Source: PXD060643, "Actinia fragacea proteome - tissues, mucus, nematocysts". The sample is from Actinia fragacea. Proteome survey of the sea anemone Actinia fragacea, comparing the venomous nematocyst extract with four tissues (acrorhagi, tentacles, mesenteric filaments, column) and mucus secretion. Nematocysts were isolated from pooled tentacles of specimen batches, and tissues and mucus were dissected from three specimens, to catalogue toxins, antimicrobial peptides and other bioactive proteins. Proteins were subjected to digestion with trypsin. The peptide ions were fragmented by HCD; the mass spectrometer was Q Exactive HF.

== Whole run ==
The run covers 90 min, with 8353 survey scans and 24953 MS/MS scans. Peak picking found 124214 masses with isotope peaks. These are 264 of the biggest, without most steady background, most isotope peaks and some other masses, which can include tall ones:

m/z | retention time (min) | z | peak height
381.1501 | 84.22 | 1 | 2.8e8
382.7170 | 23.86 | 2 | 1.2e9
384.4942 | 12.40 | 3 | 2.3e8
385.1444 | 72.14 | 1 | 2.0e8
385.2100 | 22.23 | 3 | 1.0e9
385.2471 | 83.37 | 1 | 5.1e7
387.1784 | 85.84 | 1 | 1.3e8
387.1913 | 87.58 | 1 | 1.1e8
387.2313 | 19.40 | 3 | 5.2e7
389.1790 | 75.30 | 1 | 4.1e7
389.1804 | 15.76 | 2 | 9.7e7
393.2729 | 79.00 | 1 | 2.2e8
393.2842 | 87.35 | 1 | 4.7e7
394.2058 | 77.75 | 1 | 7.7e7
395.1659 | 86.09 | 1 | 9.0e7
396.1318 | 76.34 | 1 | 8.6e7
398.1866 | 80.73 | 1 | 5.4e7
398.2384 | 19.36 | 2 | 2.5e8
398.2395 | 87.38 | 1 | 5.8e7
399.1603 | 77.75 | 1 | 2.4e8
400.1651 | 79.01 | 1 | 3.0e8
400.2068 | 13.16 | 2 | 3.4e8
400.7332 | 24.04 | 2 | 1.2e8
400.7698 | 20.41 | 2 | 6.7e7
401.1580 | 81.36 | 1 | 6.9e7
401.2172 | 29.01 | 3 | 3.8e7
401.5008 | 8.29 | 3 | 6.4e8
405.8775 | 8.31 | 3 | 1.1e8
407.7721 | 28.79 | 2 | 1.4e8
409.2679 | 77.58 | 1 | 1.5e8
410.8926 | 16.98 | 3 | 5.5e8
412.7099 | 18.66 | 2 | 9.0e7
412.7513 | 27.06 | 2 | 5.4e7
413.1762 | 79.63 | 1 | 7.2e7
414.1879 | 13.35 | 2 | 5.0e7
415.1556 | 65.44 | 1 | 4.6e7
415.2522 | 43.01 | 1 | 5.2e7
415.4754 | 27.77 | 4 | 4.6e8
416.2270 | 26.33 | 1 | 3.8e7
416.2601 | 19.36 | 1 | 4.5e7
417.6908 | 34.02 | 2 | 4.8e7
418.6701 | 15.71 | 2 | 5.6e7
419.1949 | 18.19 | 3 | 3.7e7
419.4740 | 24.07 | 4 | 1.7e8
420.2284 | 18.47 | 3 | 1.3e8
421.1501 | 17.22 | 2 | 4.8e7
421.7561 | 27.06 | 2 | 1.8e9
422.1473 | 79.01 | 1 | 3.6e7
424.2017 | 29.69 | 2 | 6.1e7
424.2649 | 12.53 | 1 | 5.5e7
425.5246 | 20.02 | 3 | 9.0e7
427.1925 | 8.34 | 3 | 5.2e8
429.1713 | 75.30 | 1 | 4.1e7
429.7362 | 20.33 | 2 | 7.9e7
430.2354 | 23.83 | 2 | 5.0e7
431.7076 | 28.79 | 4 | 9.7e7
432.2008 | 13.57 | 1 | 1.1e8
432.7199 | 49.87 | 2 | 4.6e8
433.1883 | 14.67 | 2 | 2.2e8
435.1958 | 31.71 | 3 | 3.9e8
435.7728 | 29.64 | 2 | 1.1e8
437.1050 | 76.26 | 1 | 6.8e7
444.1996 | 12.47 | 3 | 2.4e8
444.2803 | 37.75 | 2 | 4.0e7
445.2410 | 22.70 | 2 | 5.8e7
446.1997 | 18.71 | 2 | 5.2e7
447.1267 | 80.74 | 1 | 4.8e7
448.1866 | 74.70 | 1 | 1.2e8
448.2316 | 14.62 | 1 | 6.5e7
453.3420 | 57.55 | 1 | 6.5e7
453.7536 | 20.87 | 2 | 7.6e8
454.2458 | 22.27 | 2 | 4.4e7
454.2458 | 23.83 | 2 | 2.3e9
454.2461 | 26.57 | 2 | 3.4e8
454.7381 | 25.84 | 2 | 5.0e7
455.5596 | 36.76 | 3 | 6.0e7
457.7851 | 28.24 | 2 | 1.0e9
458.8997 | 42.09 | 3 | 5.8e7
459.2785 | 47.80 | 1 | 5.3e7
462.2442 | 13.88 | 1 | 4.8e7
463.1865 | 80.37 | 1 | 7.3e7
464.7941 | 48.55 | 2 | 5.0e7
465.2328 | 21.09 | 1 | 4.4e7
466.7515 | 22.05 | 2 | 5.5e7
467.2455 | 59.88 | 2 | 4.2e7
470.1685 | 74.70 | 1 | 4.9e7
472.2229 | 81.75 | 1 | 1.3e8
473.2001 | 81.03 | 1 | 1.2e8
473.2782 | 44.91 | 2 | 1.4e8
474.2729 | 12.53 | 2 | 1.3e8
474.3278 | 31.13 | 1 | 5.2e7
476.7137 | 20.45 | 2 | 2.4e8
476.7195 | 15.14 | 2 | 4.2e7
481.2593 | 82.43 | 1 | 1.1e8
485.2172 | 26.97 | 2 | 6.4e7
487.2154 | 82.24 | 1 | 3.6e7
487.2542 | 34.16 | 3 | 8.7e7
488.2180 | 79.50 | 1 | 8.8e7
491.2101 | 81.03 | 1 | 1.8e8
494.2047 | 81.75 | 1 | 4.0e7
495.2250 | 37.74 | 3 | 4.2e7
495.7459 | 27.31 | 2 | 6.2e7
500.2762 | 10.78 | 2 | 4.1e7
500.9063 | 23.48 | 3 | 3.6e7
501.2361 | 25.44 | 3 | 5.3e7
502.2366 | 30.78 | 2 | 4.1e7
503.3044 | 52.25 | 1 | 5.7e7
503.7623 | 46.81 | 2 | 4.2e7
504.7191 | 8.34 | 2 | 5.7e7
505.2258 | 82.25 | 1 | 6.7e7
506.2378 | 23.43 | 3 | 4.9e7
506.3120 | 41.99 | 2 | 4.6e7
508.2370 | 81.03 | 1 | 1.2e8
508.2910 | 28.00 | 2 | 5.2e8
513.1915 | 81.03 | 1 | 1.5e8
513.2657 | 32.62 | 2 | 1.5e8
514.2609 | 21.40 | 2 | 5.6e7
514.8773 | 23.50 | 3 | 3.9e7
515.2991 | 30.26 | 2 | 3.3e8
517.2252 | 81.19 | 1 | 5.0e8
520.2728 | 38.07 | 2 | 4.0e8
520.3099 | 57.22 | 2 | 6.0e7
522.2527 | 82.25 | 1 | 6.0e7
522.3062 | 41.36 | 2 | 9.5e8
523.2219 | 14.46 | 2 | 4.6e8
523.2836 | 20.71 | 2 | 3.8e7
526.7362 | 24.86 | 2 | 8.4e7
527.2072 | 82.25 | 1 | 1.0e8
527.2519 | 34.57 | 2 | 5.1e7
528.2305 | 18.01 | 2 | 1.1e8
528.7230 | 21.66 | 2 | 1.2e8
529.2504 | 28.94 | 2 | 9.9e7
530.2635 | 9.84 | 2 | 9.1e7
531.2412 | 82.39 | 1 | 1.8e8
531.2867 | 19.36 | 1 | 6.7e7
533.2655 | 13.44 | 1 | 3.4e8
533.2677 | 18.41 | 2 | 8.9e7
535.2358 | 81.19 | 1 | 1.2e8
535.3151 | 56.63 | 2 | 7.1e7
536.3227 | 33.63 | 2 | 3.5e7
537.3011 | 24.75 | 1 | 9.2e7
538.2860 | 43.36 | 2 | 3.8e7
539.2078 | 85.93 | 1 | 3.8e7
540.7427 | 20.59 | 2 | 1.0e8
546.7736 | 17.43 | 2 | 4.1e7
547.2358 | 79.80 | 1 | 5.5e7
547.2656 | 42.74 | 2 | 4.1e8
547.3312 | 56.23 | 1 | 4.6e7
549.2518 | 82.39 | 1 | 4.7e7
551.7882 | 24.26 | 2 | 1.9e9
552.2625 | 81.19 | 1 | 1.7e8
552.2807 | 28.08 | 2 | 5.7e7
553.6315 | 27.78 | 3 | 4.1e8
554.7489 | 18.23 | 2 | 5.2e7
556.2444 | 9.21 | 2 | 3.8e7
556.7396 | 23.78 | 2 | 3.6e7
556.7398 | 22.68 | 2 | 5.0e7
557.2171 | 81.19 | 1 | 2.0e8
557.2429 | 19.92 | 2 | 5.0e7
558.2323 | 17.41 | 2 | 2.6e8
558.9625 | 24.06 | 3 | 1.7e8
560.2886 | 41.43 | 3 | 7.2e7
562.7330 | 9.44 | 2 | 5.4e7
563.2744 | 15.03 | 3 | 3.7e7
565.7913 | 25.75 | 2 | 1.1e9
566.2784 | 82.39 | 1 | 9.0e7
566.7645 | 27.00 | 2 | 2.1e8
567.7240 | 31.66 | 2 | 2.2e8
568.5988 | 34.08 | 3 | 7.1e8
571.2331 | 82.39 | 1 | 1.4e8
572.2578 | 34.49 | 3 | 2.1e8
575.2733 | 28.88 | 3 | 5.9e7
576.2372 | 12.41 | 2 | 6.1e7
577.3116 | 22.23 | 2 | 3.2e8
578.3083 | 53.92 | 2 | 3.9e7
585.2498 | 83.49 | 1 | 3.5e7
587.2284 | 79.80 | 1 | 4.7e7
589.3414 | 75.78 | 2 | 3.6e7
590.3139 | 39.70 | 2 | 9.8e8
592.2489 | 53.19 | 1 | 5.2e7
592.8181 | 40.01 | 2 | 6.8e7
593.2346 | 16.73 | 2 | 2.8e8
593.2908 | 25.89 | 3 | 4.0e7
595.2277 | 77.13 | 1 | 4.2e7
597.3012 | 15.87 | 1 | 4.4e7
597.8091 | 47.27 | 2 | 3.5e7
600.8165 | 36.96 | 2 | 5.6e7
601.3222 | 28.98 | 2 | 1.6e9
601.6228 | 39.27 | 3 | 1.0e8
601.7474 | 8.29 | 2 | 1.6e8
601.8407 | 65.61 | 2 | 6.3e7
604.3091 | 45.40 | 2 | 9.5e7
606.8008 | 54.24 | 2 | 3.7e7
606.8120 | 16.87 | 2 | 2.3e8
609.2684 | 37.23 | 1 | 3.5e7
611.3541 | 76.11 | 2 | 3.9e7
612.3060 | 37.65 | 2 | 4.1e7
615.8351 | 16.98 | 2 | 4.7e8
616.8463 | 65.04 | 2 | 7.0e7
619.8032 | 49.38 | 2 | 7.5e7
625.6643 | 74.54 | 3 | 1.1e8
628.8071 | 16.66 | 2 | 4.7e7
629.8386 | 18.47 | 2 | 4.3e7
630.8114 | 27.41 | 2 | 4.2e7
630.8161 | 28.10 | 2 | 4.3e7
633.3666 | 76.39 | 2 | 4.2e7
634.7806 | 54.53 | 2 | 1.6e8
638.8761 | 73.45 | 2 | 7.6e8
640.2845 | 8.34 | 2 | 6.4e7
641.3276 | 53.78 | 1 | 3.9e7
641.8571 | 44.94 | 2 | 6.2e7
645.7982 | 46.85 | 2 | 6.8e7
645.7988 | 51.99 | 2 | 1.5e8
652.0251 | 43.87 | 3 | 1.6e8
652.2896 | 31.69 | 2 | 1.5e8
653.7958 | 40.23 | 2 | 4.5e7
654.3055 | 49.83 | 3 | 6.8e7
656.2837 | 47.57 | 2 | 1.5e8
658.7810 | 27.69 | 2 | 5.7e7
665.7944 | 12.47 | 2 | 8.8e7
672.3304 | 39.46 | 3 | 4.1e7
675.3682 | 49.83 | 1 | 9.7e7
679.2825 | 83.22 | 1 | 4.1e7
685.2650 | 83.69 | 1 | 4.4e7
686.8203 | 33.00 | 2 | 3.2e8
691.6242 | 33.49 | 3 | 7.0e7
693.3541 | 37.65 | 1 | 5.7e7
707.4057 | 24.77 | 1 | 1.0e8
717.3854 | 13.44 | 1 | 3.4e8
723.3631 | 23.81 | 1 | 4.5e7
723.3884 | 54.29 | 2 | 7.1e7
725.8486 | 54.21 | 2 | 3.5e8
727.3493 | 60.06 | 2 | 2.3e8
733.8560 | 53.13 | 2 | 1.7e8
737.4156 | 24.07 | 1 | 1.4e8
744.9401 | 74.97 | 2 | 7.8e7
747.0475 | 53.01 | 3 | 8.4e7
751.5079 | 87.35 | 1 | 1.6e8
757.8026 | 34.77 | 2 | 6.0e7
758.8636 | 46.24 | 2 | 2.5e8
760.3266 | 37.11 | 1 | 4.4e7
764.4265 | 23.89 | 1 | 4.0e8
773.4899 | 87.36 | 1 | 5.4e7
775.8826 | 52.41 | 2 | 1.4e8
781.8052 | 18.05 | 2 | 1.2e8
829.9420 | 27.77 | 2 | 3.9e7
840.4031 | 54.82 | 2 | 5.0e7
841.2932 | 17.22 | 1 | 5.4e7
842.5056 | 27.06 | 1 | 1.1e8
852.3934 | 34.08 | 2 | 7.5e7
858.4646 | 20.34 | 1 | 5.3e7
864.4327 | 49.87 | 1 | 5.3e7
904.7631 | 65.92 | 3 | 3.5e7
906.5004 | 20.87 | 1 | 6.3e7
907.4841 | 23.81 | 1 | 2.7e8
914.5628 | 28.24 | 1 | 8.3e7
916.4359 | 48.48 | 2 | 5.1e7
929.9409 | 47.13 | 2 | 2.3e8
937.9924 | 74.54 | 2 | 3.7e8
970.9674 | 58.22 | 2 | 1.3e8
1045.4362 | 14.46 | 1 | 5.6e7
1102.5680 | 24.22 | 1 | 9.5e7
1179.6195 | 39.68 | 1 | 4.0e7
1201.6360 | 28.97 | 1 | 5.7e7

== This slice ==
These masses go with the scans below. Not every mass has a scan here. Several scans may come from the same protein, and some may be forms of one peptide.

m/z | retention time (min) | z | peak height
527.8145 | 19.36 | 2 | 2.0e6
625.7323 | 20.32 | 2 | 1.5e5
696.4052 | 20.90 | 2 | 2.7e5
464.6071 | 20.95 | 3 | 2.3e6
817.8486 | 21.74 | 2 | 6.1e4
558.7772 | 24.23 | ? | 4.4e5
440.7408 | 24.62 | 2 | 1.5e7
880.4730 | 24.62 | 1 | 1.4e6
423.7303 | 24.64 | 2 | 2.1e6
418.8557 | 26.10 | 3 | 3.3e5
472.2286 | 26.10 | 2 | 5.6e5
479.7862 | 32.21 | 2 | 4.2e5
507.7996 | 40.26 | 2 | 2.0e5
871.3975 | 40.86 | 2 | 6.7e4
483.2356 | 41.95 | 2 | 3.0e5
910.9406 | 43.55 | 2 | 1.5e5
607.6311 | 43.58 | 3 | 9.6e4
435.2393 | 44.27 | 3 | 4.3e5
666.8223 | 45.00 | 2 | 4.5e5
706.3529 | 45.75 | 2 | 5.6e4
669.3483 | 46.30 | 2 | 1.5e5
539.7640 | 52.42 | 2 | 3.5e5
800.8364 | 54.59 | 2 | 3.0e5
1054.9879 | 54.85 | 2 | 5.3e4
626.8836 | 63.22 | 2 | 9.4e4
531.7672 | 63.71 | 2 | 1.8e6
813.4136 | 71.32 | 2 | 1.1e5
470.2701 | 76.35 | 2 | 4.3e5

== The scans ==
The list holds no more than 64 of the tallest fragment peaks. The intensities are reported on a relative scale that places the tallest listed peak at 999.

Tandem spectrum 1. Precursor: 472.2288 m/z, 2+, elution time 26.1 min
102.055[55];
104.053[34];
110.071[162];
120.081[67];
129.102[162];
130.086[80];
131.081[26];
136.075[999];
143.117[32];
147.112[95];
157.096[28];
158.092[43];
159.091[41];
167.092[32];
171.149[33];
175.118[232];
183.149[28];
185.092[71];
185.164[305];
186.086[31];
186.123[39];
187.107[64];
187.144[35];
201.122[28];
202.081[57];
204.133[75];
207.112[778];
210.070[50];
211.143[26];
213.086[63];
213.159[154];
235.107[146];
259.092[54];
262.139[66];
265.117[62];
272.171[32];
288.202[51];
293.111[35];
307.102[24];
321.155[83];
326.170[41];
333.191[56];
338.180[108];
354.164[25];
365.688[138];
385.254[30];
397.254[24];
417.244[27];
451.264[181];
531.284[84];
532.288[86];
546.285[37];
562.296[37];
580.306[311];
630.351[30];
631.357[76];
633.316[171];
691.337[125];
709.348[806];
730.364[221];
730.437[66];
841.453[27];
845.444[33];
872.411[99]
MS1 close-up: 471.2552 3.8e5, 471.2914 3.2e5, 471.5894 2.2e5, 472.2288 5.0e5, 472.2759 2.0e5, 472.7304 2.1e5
Peak annotations: 102.055 -> imm. E | 136.075 -> imm. Y | 158.092 -> y1-NH3+ | 175.118 -> y1+ | 207.112 -> a2+ | 235.107 -> b2+ | 259.092 -> int(EE) | 265.117 -> int(YE-CO) | 293.111 -> int(YE) | 321.155 -> y2-NH3+ | 338.180 -> y2+ | 451.264 -> y3+ | 562.296 -> y4-H2O+ | 580.306 -> y4+ | 691.337 -> y5-H2O+ | 709.348 -> y5+ | 872.411 -> y6+
Candidate sequences:
1) AYEELYR	99%

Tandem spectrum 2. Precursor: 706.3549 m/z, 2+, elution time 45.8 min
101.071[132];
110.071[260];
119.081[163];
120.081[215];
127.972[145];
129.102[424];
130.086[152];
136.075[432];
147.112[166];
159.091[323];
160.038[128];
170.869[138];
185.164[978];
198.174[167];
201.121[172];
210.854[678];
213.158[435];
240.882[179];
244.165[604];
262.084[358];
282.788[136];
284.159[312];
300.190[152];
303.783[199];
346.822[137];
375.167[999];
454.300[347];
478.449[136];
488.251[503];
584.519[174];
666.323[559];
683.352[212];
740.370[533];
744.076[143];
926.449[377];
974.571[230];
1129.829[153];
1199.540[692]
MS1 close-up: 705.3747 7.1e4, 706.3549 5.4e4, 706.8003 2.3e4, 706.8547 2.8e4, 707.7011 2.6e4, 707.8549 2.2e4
Peak annotations: -
Candidate sequences: none found

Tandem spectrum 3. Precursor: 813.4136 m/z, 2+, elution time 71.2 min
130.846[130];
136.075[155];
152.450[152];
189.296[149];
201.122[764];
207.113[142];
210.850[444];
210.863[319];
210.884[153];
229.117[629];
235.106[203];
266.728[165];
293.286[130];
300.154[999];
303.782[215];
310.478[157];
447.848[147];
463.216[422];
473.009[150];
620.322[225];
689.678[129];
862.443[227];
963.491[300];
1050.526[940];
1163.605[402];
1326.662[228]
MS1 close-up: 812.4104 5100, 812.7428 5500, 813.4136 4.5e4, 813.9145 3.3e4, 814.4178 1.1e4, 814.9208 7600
Peak annotations: 136.075 -> imm. Y | 201.122 -> a2+ | 207.113 -> int(AY-CO) | 229.117 -> b2+ | 235.106 -> int(AY) | 300.154 -> b3+ | 463.216 -> b4+ | 620.322 -> y6+ | 862.443 -> y8+ | 963.491 -> y9+ | 1050.526 -> y10+ | 1163.605 -> y11+ | 1326.662 -> y12+
Candidate sequences:
1) DIAYLSTLETLDSGK	99%

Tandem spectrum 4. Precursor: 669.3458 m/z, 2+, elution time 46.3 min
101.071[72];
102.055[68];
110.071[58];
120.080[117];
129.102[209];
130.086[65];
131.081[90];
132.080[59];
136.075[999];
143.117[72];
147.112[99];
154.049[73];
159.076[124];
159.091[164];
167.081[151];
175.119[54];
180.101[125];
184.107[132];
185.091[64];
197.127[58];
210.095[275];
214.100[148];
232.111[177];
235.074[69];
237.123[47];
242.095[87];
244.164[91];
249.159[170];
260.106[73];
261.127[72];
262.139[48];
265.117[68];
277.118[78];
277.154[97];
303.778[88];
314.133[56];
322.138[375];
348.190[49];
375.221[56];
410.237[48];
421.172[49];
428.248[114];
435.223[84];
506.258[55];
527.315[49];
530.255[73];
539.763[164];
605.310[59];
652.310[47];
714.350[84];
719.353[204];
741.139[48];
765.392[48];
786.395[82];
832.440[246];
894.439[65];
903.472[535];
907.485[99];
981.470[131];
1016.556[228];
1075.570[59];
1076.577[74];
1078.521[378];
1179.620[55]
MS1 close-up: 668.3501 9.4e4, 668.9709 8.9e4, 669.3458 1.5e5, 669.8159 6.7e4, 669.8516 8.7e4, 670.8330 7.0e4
Peak annotations: 102.055 -> imm. E | 129.102 -> y1-H2O+ | 130.086 -> y1-NH3+ | 131.081 -> a2+ | 136.075 -> imm. Y | 147.112 -> y1+ | 159.076 -> b2+ | 249.159 -> int(YL-CO) | 262.139 -> y2+ | 277.154 -> int(YL) | 322.138 -> b3+ | 348.190 -> int(AYL) | 375.221 -> y3+ | 435.223 -> b4+ | 506.258 -> b5+ | 605.310 -> y5+ | 719.353 -> y6+ | 832.440 -> y7+ | 903.472 -> y8+ | 1016.556 -> y9+ | 1179.620 -> y10+
Candidate sequences:
1) SAYLALNTELDK	99%

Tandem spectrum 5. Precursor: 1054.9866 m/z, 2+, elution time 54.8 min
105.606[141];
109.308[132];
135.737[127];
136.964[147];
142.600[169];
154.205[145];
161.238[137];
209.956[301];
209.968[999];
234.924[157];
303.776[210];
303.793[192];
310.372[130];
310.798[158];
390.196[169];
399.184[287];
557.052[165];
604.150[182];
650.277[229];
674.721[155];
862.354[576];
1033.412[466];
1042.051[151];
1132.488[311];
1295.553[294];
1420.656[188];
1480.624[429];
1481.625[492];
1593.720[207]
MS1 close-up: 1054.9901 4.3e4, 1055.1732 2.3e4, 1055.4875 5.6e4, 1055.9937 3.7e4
Peak annotations: 390.196 -> y4+ | 399.184 -> b4-H2O+ | 650.277 -> y6+ | 862.354 -> y8+ | 1033.412 -> y10+ | 1132.488 -> y11+ | 1295.553 -> y12+ | 1480.624 -> y14+ | 1481.625 -> y14+ isotope | 1593.720 -> y15+
Candidate sequences:
1) LSDTVLGQYVGNPDMEGDAK	90%

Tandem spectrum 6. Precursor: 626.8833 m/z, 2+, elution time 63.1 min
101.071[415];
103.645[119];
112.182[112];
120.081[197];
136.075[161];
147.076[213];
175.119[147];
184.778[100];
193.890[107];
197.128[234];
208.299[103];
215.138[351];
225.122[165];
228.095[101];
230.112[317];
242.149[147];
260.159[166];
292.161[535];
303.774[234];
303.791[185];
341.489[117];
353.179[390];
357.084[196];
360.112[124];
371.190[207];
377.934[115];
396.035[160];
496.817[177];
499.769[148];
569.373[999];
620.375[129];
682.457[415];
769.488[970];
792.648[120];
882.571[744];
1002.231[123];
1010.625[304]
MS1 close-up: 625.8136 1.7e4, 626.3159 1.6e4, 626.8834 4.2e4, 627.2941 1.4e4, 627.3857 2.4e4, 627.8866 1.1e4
Peak annotations: 101.071 -> imm. Q | 175.119 -> y1+ | 197.128 -> int(PV) | 215.138 -> a2+ | 225.122 -> b2-H2O+ | 242.149 -> int(LQ) | 353.179 -> b3-H2O+ | 371.190 -> b3+ | 496.817 -> y9-H2O++ | 569.373 -> y5+ | 682.457 -> y6+ | 769.488 -> y7+ | 882.571 -> y8+ | 1010.625 -> y9+
Candidate sequences:
1) ELQLSIPVVVR	99%

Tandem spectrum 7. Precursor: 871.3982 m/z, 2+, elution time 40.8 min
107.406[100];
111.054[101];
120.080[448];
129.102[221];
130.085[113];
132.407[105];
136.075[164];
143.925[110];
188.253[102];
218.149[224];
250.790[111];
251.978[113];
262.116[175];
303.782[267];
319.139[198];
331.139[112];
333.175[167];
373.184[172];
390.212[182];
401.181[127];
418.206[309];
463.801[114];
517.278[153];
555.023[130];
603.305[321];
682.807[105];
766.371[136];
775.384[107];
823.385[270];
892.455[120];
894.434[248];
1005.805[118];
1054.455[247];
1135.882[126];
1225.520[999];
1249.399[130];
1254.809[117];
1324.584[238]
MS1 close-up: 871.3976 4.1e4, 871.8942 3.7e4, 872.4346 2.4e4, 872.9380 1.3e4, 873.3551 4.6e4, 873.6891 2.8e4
Peak annotations: 120.080 -> imm. F | 129.102 -> a2+ | 130.085 -> y1-NH3+ | 136.075 -> imm. Y | 218.149 -> y2+ | 262.116 -> int(FN) | 319.139 -> int(GFN) | 333.175 -> y3+ | 390.212 -> a4+ | 401.181 -> b4-NH3+ | 418.206 -> b4+ | 517.278 -> b5+ | 603.305 -> y6+ | 766.371 -> y7+ | 823.385 -> y8+ | 894.434 -> y9+ | 1054.455 -> y10+ | 1225.520 -> y12+ | 1324.584 -> y13+
Candidate sequences:
1) VGFNVGNC[+57.0215]AGYGNVDAK	99%

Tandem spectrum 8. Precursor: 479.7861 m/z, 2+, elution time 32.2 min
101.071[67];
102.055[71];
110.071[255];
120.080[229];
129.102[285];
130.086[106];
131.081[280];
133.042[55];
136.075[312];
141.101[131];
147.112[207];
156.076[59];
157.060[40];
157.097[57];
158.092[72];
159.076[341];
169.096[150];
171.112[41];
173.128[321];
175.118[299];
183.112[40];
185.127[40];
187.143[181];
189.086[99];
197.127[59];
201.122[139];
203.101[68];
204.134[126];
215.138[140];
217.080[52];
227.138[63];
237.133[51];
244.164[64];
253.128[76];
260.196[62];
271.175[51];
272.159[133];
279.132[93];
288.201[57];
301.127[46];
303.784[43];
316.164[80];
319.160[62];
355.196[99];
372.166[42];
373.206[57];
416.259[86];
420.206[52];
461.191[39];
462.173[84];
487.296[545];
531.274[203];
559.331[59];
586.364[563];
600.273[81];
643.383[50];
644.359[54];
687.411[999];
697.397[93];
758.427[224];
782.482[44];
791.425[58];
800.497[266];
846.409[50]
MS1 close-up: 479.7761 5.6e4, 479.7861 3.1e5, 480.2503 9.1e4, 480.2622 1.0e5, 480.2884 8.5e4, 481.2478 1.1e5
Peak annotations: 101.071 -> imm. Q | 131.081 -> a2+ | 158.092 -> y1-NH3+ | 159.076 -> b2+ | 171.112 -> int(VA) | 173.128 -> int(TV-CO) | 175.118 -> y1+ | 183.112 -> int(TV-H2O) | 185.127 -> int(AL) | 187.143 -> int(LT-CO) | 197.127 -> int(LT-H2O) | 201.122 -> int(TV) | 215.138 -> int(LT) | 244.164 -> a3+ | 271.175 -> y2-NH3+ | 272.159 -> b3+ | 288.201 -> y2+ | 355.196 -> b4-H2O+ | 373.206 -> b4+ | 416.259 -> y3+ | 487.296 -> y4+ | 586.364 -> y5+ | 687.411 -> y6+ | 782.482 -> y7-H2O+ | 800.497 -> y7+
Candidate sequences:
1) SALTVAQLR	99%

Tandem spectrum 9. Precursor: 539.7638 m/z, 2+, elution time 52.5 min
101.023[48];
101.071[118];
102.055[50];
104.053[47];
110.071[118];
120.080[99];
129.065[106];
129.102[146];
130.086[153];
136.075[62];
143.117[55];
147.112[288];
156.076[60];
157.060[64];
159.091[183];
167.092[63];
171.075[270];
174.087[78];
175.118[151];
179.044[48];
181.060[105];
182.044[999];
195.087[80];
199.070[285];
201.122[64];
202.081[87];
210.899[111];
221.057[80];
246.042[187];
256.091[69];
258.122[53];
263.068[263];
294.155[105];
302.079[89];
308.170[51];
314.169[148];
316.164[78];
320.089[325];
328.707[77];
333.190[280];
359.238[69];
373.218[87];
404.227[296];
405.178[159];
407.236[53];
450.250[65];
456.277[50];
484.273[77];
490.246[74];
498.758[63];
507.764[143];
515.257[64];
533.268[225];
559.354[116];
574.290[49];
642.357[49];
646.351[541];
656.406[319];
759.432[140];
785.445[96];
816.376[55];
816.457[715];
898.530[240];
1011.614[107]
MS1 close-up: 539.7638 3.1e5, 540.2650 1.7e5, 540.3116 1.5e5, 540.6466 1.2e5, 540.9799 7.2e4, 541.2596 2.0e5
Peak annotations: 102.055 -> imm. E | 104.053 -> imm. M | 129.102 -> y1-H2O+ | 130.086 -> y1-NH3+ | 147.112 -> y1+ | 159.091 -> imm. W | 199.070 -> b2-CH4SO+ | 256.091 -> b3-CH4SO+ | 263.068 -> b2+ | 302.079 -> b3-H2O+ | 314.169 -> int(LEA) | 316.164 -> y2-NH3+ | 320.089 -> b3+ | 333.190 -> y2+ | 404.227 -> y3+ | 507.764 -> prec-CH4SO++ | 515.257 -> y4-H2O+ | 533.268 -> y4+ | 646.351 -> y5+ | 759.432 -> y6+ | 816.457 -> y7+
Candidate sequences:
1) DM[+15.9949]GILEAWK	99%

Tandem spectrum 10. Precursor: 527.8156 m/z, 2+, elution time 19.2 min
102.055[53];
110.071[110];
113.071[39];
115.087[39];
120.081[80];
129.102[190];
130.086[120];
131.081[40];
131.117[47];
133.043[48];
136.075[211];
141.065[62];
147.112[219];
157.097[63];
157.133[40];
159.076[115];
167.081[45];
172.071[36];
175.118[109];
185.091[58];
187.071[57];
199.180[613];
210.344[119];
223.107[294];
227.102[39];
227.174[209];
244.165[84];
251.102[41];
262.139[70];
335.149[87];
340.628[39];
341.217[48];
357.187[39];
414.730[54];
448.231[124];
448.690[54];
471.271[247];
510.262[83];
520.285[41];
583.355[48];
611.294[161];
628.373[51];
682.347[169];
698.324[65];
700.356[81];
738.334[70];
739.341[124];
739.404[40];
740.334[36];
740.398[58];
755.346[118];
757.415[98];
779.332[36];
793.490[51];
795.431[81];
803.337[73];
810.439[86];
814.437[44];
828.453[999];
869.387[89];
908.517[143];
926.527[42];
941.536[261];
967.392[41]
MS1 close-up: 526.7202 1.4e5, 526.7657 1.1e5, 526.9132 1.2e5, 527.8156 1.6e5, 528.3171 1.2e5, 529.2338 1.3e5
Peak annotations: 102.055 -> imm. E | 129.102 -> y1-H2O+ | 130.086 -> y1-NH3+ | 147.112 -> y1+ | 199.180 -> a2+ | 227.174 -> b2+ | 262.139 -> y2+ | 357.187 -> int(AER) | 414.730 -> y7++ | 471.271 -> y8++ | 583.355 -> b5+ | 628.373 -> y5+ | 739.404 -> y6-H2O+ | 757.415 -> y6+ | 793.490 -> b7+ | 810.439 -> y7-H2O+ | 828.453 -> y7+ | 908.517 -> b8+ | 941.536 -> y8+
Candidate sequences:
1) LLAERPLDK	99%

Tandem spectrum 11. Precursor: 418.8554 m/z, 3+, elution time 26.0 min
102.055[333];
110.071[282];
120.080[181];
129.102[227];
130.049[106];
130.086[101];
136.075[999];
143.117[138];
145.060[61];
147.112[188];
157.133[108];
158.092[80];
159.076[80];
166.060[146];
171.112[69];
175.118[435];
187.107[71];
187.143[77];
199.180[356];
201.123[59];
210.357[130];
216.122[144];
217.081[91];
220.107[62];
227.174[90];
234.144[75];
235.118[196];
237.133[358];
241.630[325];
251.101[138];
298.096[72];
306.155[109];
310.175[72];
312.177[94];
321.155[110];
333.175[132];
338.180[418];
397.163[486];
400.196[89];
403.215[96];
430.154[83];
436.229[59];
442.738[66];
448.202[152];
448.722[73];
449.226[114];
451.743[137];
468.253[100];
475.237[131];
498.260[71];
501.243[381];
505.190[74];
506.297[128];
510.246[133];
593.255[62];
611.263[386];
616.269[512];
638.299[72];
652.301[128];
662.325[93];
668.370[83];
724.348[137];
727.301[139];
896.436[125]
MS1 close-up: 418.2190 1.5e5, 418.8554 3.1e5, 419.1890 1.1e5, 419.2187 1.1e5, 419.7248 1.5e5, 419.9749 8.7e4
Peak annotations: 102.055 -> imm. E | 110.071 -> imm. H | 136.075 -> imm. Y | 158.092 -> y1-NH3+ | 175.118 -> y1+ | 237.133 -> b2+ | 298.096 -> int(HC[+57.0215]) | 321.155 -> y2-NH3+ | 338.180 -> y2+ | 397.163 -> b3+ | 501.243 -> y3+ | 510.246 -> b4+ | 616.269 -> y4+ | 727.301 -> y5-H2O+
Candidate sequences:
1) VHC[+57.0215]LEDYYR	99%

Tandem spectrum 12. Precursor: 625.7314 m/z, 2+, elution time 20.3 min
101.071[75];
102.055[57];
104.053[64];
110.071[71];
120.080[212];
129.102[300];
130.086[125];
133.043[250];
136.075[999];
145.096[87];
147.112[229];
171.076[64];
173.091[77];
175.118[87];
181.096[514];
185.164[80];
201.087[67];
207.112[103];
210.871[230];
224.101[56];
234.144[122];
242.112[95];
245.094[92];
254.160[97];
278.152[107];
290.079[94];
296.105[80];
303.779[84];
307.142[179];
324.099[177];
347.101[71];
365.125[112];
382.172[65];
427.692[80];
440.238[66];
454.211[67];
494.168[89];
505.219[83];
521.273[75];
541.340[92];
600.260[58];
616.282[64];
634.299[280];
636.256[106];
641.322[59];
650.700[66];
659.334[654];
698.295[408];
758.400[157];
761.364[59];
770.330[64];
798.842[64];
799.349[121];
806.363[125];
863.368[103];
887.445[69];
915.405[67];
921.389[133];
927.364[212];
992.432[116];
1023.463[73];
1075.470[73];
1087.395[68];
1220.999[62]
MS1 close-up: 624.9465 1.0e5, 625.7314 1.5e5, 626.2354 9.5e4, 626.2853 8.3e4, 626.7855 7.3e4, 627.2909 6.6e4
Peak annotations: 104.053 -> imm. M | 120.080 -> imm. F | 129.102 -> y1-H2O+ | 130.086 -> y1-NH3+ | 133.043 -> imm. C(cam) | 136.075 -> imm. Y | 147.112 -> y1+ | 296.105 -> a2+ | 307.142 -> y2+ | 324.099 -> b2+ | 454.211 -> y3+ | 634.299 -> y5-CH4SO+ | 698.295 -> y5+ | 863.368 -> y7-CH4SO+ | 927.364 -> y7+ | 1087.395 -> y8+
Candidate sequences:
1) YC[+57.0215]NDPM[+15.9949]FC[+57.0215]K	80%
2) YC[+57.0215]NDP[+15.9949]MFC[+57.0215]K	20%
The doubt is over which residue is modified.

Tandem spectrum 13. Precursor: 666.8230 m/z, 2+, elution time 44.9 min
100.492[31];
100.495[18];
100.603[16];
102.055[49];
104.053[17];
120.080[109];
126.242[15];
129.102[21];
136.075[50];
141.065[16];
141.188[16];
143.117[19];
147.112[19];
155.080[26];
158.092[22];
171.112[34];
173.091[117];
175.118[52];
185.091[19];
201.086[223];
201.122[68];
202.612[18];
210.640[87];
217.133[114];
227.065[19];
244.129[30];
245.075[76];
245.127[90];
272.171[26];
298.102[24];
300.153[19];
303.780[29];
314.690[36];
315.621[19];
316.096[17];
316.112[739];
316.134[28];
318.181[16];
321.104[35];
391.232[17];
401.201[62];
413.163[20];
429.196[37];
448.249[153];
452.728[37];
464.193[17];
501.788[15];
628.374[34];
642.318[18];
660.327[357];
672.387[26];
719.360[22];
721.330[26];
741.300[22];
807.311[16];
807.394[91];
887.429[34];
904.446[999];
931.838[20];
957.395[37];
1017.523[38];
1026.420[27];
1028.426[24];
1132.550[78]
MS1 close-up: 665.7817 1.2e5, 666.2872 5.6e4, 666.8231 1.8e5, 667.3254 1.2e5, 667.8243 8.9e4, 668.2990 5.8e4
Peak annotations: 102.055 -> imm. E | 120.080 -> imm. F | 158.092 -> y1-NH3+ | 173.091 -> a2+ | 175.118 -> y1+ | 201.086 -> b2+ | 217.133 -> int(PF-CO) | 227.065 -> int(ED-H2O) | 245.075 -> int(ED) | 245.127 -> int(PF) | 298.102 -> b3-H2O+ | 316.112 -> b3+ | 401.201 -> a4+ | 429.196 -> b4+ | 448.249 -> y4+ | 452.728 -> y8++ | 642.318 -> y6-H2O+ | 660.327 -> y6+ | 807.394 -> y7+ | 904.446 -> y8+ | 1017.523 -> y9+ | 1132.550 -> y10+
Candidate sequences:
1) AEDLPFPDSSVR	99%

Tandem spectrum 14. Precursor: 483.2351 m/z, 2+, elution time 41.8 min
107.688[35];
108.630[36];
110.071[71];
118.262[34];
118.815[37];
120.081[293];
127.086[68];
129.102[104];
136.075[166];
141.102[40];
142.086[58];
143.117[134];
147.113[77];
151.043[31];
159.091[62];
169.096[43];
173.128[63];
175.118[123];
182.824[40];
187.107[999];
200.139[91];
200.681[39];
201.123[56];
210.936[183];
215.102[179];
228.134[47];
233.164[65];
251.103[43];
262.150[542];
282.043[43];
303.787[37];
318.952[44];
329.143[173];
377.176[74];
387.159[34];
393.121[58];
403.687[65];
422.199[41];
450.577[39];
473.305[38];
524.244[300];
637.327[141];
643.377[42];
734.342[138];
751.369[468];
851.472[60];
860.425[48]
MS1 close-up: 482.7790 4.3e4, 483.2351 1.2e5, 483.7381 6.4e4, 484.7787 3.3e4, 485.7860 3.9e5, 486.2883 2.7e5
Peak annotations: 120.081 -> imm. F | 175.118 -> y1+ | 187.107 -> a2+ | 200.139 -> int(NL-CO) | 215.102 -> b2+ | 228.134 -> int(NL) | 262.150 -> y2+ | 329.143 -> b3+ | 377.176 -> y3+ | 524.244 -> y4+ | 637.327 -> y5+ | 734.342 -> y6-NH3+ | 751.369 -> y6+
Candidate sequences:
1) DVNLFDSR	99%

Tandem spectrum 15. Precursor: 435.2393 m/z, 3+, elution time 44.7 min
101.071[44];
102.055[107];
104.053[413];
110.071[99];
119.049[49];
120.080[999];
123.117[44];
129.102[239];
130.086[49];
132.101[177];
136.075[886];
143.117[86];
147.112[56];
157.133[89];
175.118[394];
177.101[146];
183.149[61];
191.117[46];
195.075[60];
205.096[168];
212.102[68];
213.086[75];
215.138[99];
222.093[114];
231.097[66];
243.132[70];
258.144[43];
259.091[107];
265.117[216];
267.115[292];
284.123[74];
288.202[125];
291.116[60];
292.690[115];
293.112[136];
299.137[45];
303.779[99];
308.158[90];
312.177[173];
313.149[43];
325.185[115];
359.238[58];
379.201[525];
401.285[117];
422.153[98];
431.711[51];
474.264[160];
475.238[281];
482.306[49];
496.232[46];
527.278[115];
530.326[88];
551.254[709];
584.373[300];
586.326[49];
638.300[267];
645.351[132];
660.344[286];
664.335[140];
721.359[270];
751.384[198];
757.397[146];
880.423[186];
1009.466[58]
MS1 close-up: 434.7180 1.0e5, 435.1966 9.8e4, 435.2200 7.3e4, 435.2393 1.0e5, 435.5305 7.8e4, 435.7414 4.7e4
Peak annotations: -
Candidate sequences: no confident match

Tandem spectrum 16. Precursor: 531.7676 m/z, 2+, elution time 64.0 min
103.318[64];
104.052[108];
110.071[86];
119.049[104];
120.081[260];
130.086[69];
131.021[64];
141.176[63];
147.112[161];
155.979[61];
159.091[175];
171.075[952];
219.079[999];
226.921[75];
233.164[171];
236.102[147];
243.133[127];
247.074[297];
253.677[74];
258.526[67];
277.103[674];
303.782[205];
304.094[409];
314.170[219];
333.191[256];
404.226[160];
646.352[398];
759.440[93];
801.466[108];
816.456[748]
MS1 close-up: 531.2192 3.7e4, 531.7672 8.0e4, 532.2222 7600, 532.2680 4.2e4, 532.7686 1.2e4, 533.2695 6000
Against scan 9, this peptide measures about 15.99 Da lighter. Recurring here: that scan's y1+, y2+, y3+, y5+, y6+ and y7+. Moved by the same mass: that scan's b2+ to 247.074, b3+ to 304.094.
Peak annotations: 104.052 -> imm. M | 130.086 -> y1-NH3+ | 147.112 -> y1+ | 159.091 -> imm. W | 219.079 -> a2+ | 243.133 -> int(LE) | 247.074 -> b2+ | 304.094 -> b3+ | 314.170 -> int(LEA) | 333.191 -> y2+ | 404.226 -> y3+ | 646.352 -> y5+ | 759.440 -> y6+ | 816.456 -> y7+
Candidate sequences:
1) DMGILEAWK	99%

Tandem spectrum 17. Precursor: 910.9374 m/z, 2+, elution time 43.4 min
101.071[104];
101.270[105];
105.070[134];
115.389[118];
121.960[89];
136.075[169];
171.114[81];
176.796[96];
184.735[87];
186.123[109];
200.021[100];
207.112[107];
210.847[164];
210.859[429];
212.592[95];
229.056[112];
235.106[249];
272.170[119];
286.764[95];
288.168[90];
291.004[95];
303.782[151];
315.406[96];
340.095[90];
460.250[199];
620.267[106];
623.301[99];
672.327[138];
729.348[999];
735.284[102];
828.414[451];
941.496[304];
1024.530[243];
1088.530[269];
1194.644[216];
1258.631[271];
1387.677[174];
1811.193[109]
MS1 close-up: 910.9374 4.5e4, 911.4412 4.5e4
Peak annotations: 101.071 -> imm. Q | 136.075 -> imm. Y | 207.112 -> a2+ | 235.106 -> b2+ | 272.170 -> y2+ | 460.250 -> y4+ | 620.267 -> b6+ | 672.327 -> y6+ | 729.348 -> y7+ | 828.414 -> y8+ | 941.496 -> y9+ | 1024.530 -> y10-CH4SO+ | 1088.530 -> y10+ | 1194.644 -> y12-CH4SO+ | 1258.631 -> y12+ | 1387.677 -> y13+
Candidate sequences:
1) YAAQEGIM[+15.9949]IVGPDTSPR	90%

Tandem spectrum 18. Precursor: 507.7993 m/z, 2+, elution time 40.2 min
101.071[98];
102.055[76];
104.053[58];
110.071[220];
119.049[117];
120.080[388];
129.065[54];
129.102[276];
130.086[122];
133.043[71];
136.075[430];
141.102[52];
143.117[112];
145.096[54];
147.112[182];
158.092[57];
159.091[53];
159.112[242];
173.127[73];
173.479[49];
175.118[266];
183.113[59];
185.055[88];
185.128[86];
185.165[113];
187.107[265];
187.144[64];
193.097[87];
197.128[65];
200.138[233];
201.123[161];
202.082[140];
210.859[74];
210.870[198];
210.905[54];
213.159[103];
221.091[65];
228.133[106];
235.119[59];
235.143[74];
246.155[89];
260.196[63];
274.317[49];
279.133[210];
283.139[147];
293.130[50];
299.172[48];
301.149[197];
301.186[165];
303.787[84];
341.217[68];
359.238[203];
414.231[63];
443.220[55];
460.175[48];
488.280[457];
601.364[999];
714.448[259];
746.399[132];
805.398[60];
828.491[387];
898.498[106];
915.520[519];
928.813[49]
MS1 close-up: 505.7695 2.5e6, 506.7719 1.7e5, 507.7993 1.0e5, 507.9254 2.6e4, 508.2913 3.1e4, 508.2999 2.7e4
Peak annotations: 102.055 -> imm. E | 158.092 -> y1-NH3+ | 159.112 -> a2+ | 175.118 -> y1+ | 185.128 -> int(LA) | 187.107 -> b2+ | 200.138 -> int(NI-CO) | 202.082 -> int(SN) | 228.133 -> int(NI) | 246.155 -> y2+ | 283.139 -> b3-H2O+ | 301.149 -> b3+ | 301.186 -> y5++ | 341.217 -> int(NII) | 359.238 -> y3+ | 414.231 -> b4+ | 488.280 -> y4+ | 601.364 -> y5+ | 714.448 -> y6+ | 828.491 -> y7+ | 898.498 -> y8-NH3+ | 915.520 -> y8+
Candidate sequences:
1) VSNIIELAR	99%

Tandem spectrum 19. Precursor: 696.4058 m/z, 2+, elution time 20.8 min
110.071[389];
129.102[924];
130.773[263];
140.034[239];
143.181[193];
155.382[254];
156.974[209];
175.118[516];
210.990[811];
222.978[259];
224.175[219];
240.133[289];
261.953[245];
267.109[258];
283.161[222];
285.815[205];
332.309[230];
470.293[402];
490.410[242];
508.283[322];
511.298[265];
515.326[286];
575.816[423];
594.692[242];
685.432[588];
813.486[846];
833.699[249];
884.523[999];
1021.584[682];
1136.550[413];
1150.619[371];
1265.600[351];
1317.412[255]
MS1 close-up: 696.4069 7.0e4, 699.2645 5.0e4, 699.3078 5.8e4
Peak annotations: 110.071 -> imm. H | 175.118 -> y1+ | 224.175 -> b2-H2O+ | 267.109 -> int(EH) | 508.283 -> b4+ | 511.298 -> y9++ | 515.326 -> y4+ | 575.816 -> y10++ | 685.432 -> y6+ | 813.486 -> y7+ | 884.523 -> y8+ | 1021.584 -> y9+ | 1150.619 -> y10+
Candidate sequences:
1) KLEHAQAVINLR	99%

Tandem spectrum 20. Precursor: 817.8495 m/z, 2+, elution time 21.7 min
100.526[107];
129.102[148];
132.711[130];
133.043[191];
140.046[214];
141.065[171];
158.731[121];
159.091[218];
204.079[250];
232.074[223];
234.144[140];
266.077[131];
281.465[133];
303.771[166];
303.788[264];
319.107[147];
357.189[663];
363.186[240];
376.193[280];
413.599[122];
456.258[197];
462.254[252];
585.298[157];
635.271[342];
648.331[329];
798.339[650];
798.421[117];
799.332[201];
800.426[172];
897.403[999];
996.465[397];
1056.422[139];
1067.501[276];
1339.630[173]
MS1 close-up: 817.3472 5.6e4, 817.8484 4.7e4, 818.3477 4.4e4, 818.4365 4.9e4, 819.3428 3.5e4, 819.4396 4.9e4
Peak annotations: 133.043 -> a1+ | 204.079 -> a2+ | 232.074 -> b2+ | 319.107 -> b3+ | 376.193 -> y4+ | 635.271 -> y7+ | 798.339 -> y8+ | 897.403 -> y9+ | 996.465 -> y10+ | 1067.501 -> y11+
Candidate sequences:
1) C[+57.0215]ASTM[+15.9949]AVVYSGDSGGR with an M+1 precursor	99%

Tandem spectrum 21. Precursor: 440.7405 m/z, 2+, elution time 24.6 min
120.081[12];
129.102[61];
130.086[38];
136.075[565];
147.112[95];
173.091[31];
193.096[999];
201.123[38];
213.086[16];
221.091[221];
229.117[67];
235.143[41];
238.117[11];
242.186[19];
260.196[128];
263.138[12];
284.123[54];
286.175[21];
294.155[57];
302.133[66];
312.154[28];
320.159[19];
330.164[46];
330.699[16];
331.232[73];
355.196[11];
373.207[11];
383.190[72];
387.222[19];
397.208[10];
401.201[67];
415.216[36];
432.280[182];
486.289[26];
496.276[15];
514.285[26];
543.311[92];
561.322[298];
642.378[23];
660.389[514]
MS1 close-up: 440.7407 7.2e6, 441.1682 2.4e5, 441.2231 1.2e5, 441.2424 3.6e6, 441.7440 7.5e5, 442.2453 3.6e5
Peak annotations: 129.102 -> y1-H2O+ | 130.086 -> y1-NH3+ | 136.075 -> imm. Y | 147.112 -> y1+ | 173.091 -> int(TA) | 193.096 -> a2+ | 201.123 -> int(VE-CO) | 221.091 -> b2+ | 229.117 -> int(VE) | 235.143 -> int(YV-CO) | 242.186 -> y2-H2O+ | 260.196 -> y2+ | 263.138 -> int(YV) | 284.123 -> int(ETA-H2O) | 286.175 -> int(TAL) | 302.133 -> int(ETA) | 312.154 -> int(VET-H2O) | 320.159 -> b3+ | 330.164 -> int(VET) | 330.699 -> y6++ | 331.232 -> y3+ | 401.201 -> int(VETA) | 415.216 -> int(ETAL) | 432.280 -> y4+ | 543.311 -> y5-H2O+ | 561.322 -> y5+ | 642.378 -> y6-H2O+ | 660.389 -> y6+
Candidate sequences:
1) GYVETALK	99%

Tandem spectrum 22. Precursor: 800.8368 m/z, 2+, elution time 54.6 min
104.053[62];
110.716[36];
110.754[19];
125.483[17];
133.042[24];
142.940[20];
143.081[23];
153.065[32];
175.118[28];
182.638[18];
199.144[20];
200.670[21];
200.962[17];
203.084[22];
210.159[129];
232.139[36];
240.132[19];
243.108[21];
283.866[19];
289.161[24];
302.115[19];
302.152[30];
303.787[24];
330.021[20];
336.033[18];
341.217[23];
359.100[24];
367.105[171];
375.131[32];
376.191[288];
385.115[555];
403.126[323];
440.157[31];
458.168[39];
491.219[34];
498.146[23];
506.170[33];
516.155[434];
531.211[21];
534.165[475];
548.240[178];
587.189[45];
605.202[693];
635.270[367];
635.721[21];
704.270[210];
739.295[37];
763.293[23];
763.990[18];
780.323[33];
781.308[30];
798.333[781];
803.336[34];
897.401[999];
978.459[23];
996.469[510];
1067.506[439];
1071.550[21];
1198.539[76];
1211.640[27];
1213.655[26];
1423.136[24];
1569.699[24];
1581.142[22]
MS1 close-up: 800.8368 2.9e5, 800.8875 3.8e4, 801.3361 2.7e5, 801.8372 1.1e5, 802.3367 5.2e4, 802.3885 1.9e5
Peak annotations: 104.053 -> imm. M | 175.118 -> y1+ | 199.144 -> int(VV) | 203.084 -> int(MA) | 232.139 -> y2+ | 289.161 -> y3+ | 302.152 -> int(MAV) | 375.131 -> a4+ | 376.191 -> y4+ | 385.115 -> b4-H2O+ | 403.126 -> b4+ | 491.219 -> y5+ | 506.170 -> a5+ | 516.155 -> b5-H2O+ | 531.211 -> y6-NH3+ | 534.165 -> b5+ | 548.240 -> y6+ | 587.189 -> b6-H2O+ | 605.202 -> b6+ | 635.270 -> y7+ | 704.270 -> b7+ | 780.323 -> y8-H2O+ | 781.308 -> y8-NH3+ | 798.333 -> y8+ | 803.336 -> b8+ | 897.401 -> y9+ | 978.459 -> y10-H2O+ | 996.469 -> y10+ | 1067.506 -> y11+ | 1198.539 -> y12+
Candidate sequences:
1) C[+39.9949]ASTMAVVYSGDSGGR	70%

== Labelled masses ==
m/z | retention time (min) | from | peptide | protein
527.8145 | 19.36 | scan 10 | LLAERPLDK | PC3-like endoprotease variant B (A0A6P8ITN1)
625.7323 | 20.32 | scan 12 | YC[+57.0215]NDPM[+15.9949]FC[+57.0215]K (site uncertain) | PC3-like endoprotease variant B (A0A6P8ITN1)
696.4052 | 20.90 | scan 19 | KLEHAQAVINLR | PC3-like endoprotease variant B (A0A6P8ITN1)
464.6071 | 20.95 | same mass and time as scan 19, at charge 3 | KLEHAQAVINLR | PC3-like endoprotease variant B (A0A6P8ITN1)
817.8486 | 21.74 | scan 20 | C[+57.0215]ASTM[+15.9949]AVVYSGDSGGR with an M+1 precursor | PC3-like endoprotease variant B (A0A6P8ITN1)
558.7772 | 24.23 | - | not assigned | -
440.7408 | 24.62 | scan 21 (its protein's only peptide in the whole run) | GYVETALK | Tetraspanin (A0A6P8IM04) (rests on one peptide)
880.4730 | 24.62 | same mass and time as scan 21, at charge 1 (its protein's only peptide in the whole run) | GYVETALK | Tetraspanin (A0A6P8IM04) (rests on one peptide)
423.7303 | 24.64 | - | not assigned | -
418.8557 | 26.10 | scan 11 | VHC[+57.0215]LEDYYR | Zyxin (A0A6P8H1K7)
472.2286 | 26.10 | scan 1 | AYEELYR | Uncharacterized methyltransferase-like C25B8.10 isoform X1 (A0A6P8H9Y5)
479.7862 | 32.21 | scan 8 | SALTVAQLR | Glucose-6-phosphate 1-dehydrogenase (A0A6P8HAY2)
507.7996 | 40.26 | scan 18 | VSNIIELAR | Succinate--CoA ligase [ADP-forming] subunit beta, mitochondrial (A0A6P8GWZ0)
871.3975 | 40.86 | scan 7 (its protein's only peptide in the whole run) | VGFNVGNC[+57.0215]AGYGNVDAK | Collagen alpha-1(XXI) chain-like (A0A6P8J3Y5) (rests on one peptide)
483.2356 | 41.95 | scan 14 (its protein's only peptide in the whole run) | DVNLFDSR | Protein mab-21-like 2 (A0A6P8GYP4) (rests on one peptide)
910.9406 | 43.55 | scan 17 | YAAQEGIM[+15.9949]IVGPDTSPR | S-formylglutathione hydrolase (A0A6P8IPS6)
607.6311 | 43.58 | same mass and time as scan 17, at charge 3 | YAAQEGIM[+15.9949]IVGPDTSPR | S-formylglutathione hydrolase (A0A6P8IPS6)
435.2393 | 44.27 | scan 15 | not assigned | -
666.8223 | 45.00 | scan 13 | AEDLPFPDSSVR | Uncharacterized methyltransferase-like C25B8.10 isoform X1 (A0A6P8H9Y5)
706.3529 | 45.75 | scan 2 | not assigned | -
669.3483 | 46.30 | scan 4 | SAYLALNTELDK | Glucose-6-phosphate 1-dehydrogenase (A0A6P8HAY2)
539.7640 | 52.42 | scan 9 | DM[+15.9949]GILEAWK | PC3-like endoprotease variant B (A0A6P8ITN1)
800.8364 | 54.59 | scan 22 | C[+39.9949]ASTMAVVYSGDSGGR (uncertain) | PC3-like endoprotease variant B (A0A6P8ITN1), if the peptide is right
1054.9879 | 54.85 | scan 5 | LSDTVLGQYVGNPDMEGDAK | Glucose-6-phosphate 1-dehydrogenase (A0A6P8HAY2)
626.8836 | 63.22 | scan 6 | ELQLSIPVVVR | Succinate--CoA ligase [ADP-forming] subunit beta, mitochondrial (A0A6P8GWZ0)
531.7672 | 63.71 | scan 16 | DMGILEAWK | PC3-like endoprotease variant B (A0A6P8ITN1)
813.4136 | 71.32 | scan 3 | DIAYLSTLETLDSGK | Retinal dehydrogenase 1-like (A0A6P8J5M4)
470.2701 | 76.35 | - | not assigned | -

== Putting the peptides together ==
- Scans 1 and 13: 2 peptides of Uncharacterized methyltransferase-like C25B8.10 isoform X1 (LOC116290376, A0A6P8H9Y5, Actinia tenebrosa). These scans cover residues 130-141 and 157-163 of its 299 residues.
- Scans 4, 5 and 8: 3 peptides of Glucose-6-phosphate 1-dehydrogenase (LOC116289479, A0A6P8HAY2, Actinia tenebrosa). These scans cover residues 90-98, 133-144 and 317-336 of its 533 residues.
- Scans 6 and 18: 2 peptides of Succinate--CoA ligase [ADP-forming] subunit beta, mitochondrial (LOC116286396, A0A6P8GWZ0, Actinia tenebrosa). These scans cover residues 389-399 and 435-443 of its 455 residues.
- Scans 9, 10, 12, 16, 19 and 20: 5 peptides of PC3-like endoprotease variant B (LOC116304938, A0A6P8ITN1, Actinia tenebrosa). These scans cover residues 133-141, 158-166, 358-373, 518-529 and 550-558 of its 695 residues. Scan 22 may belong here too.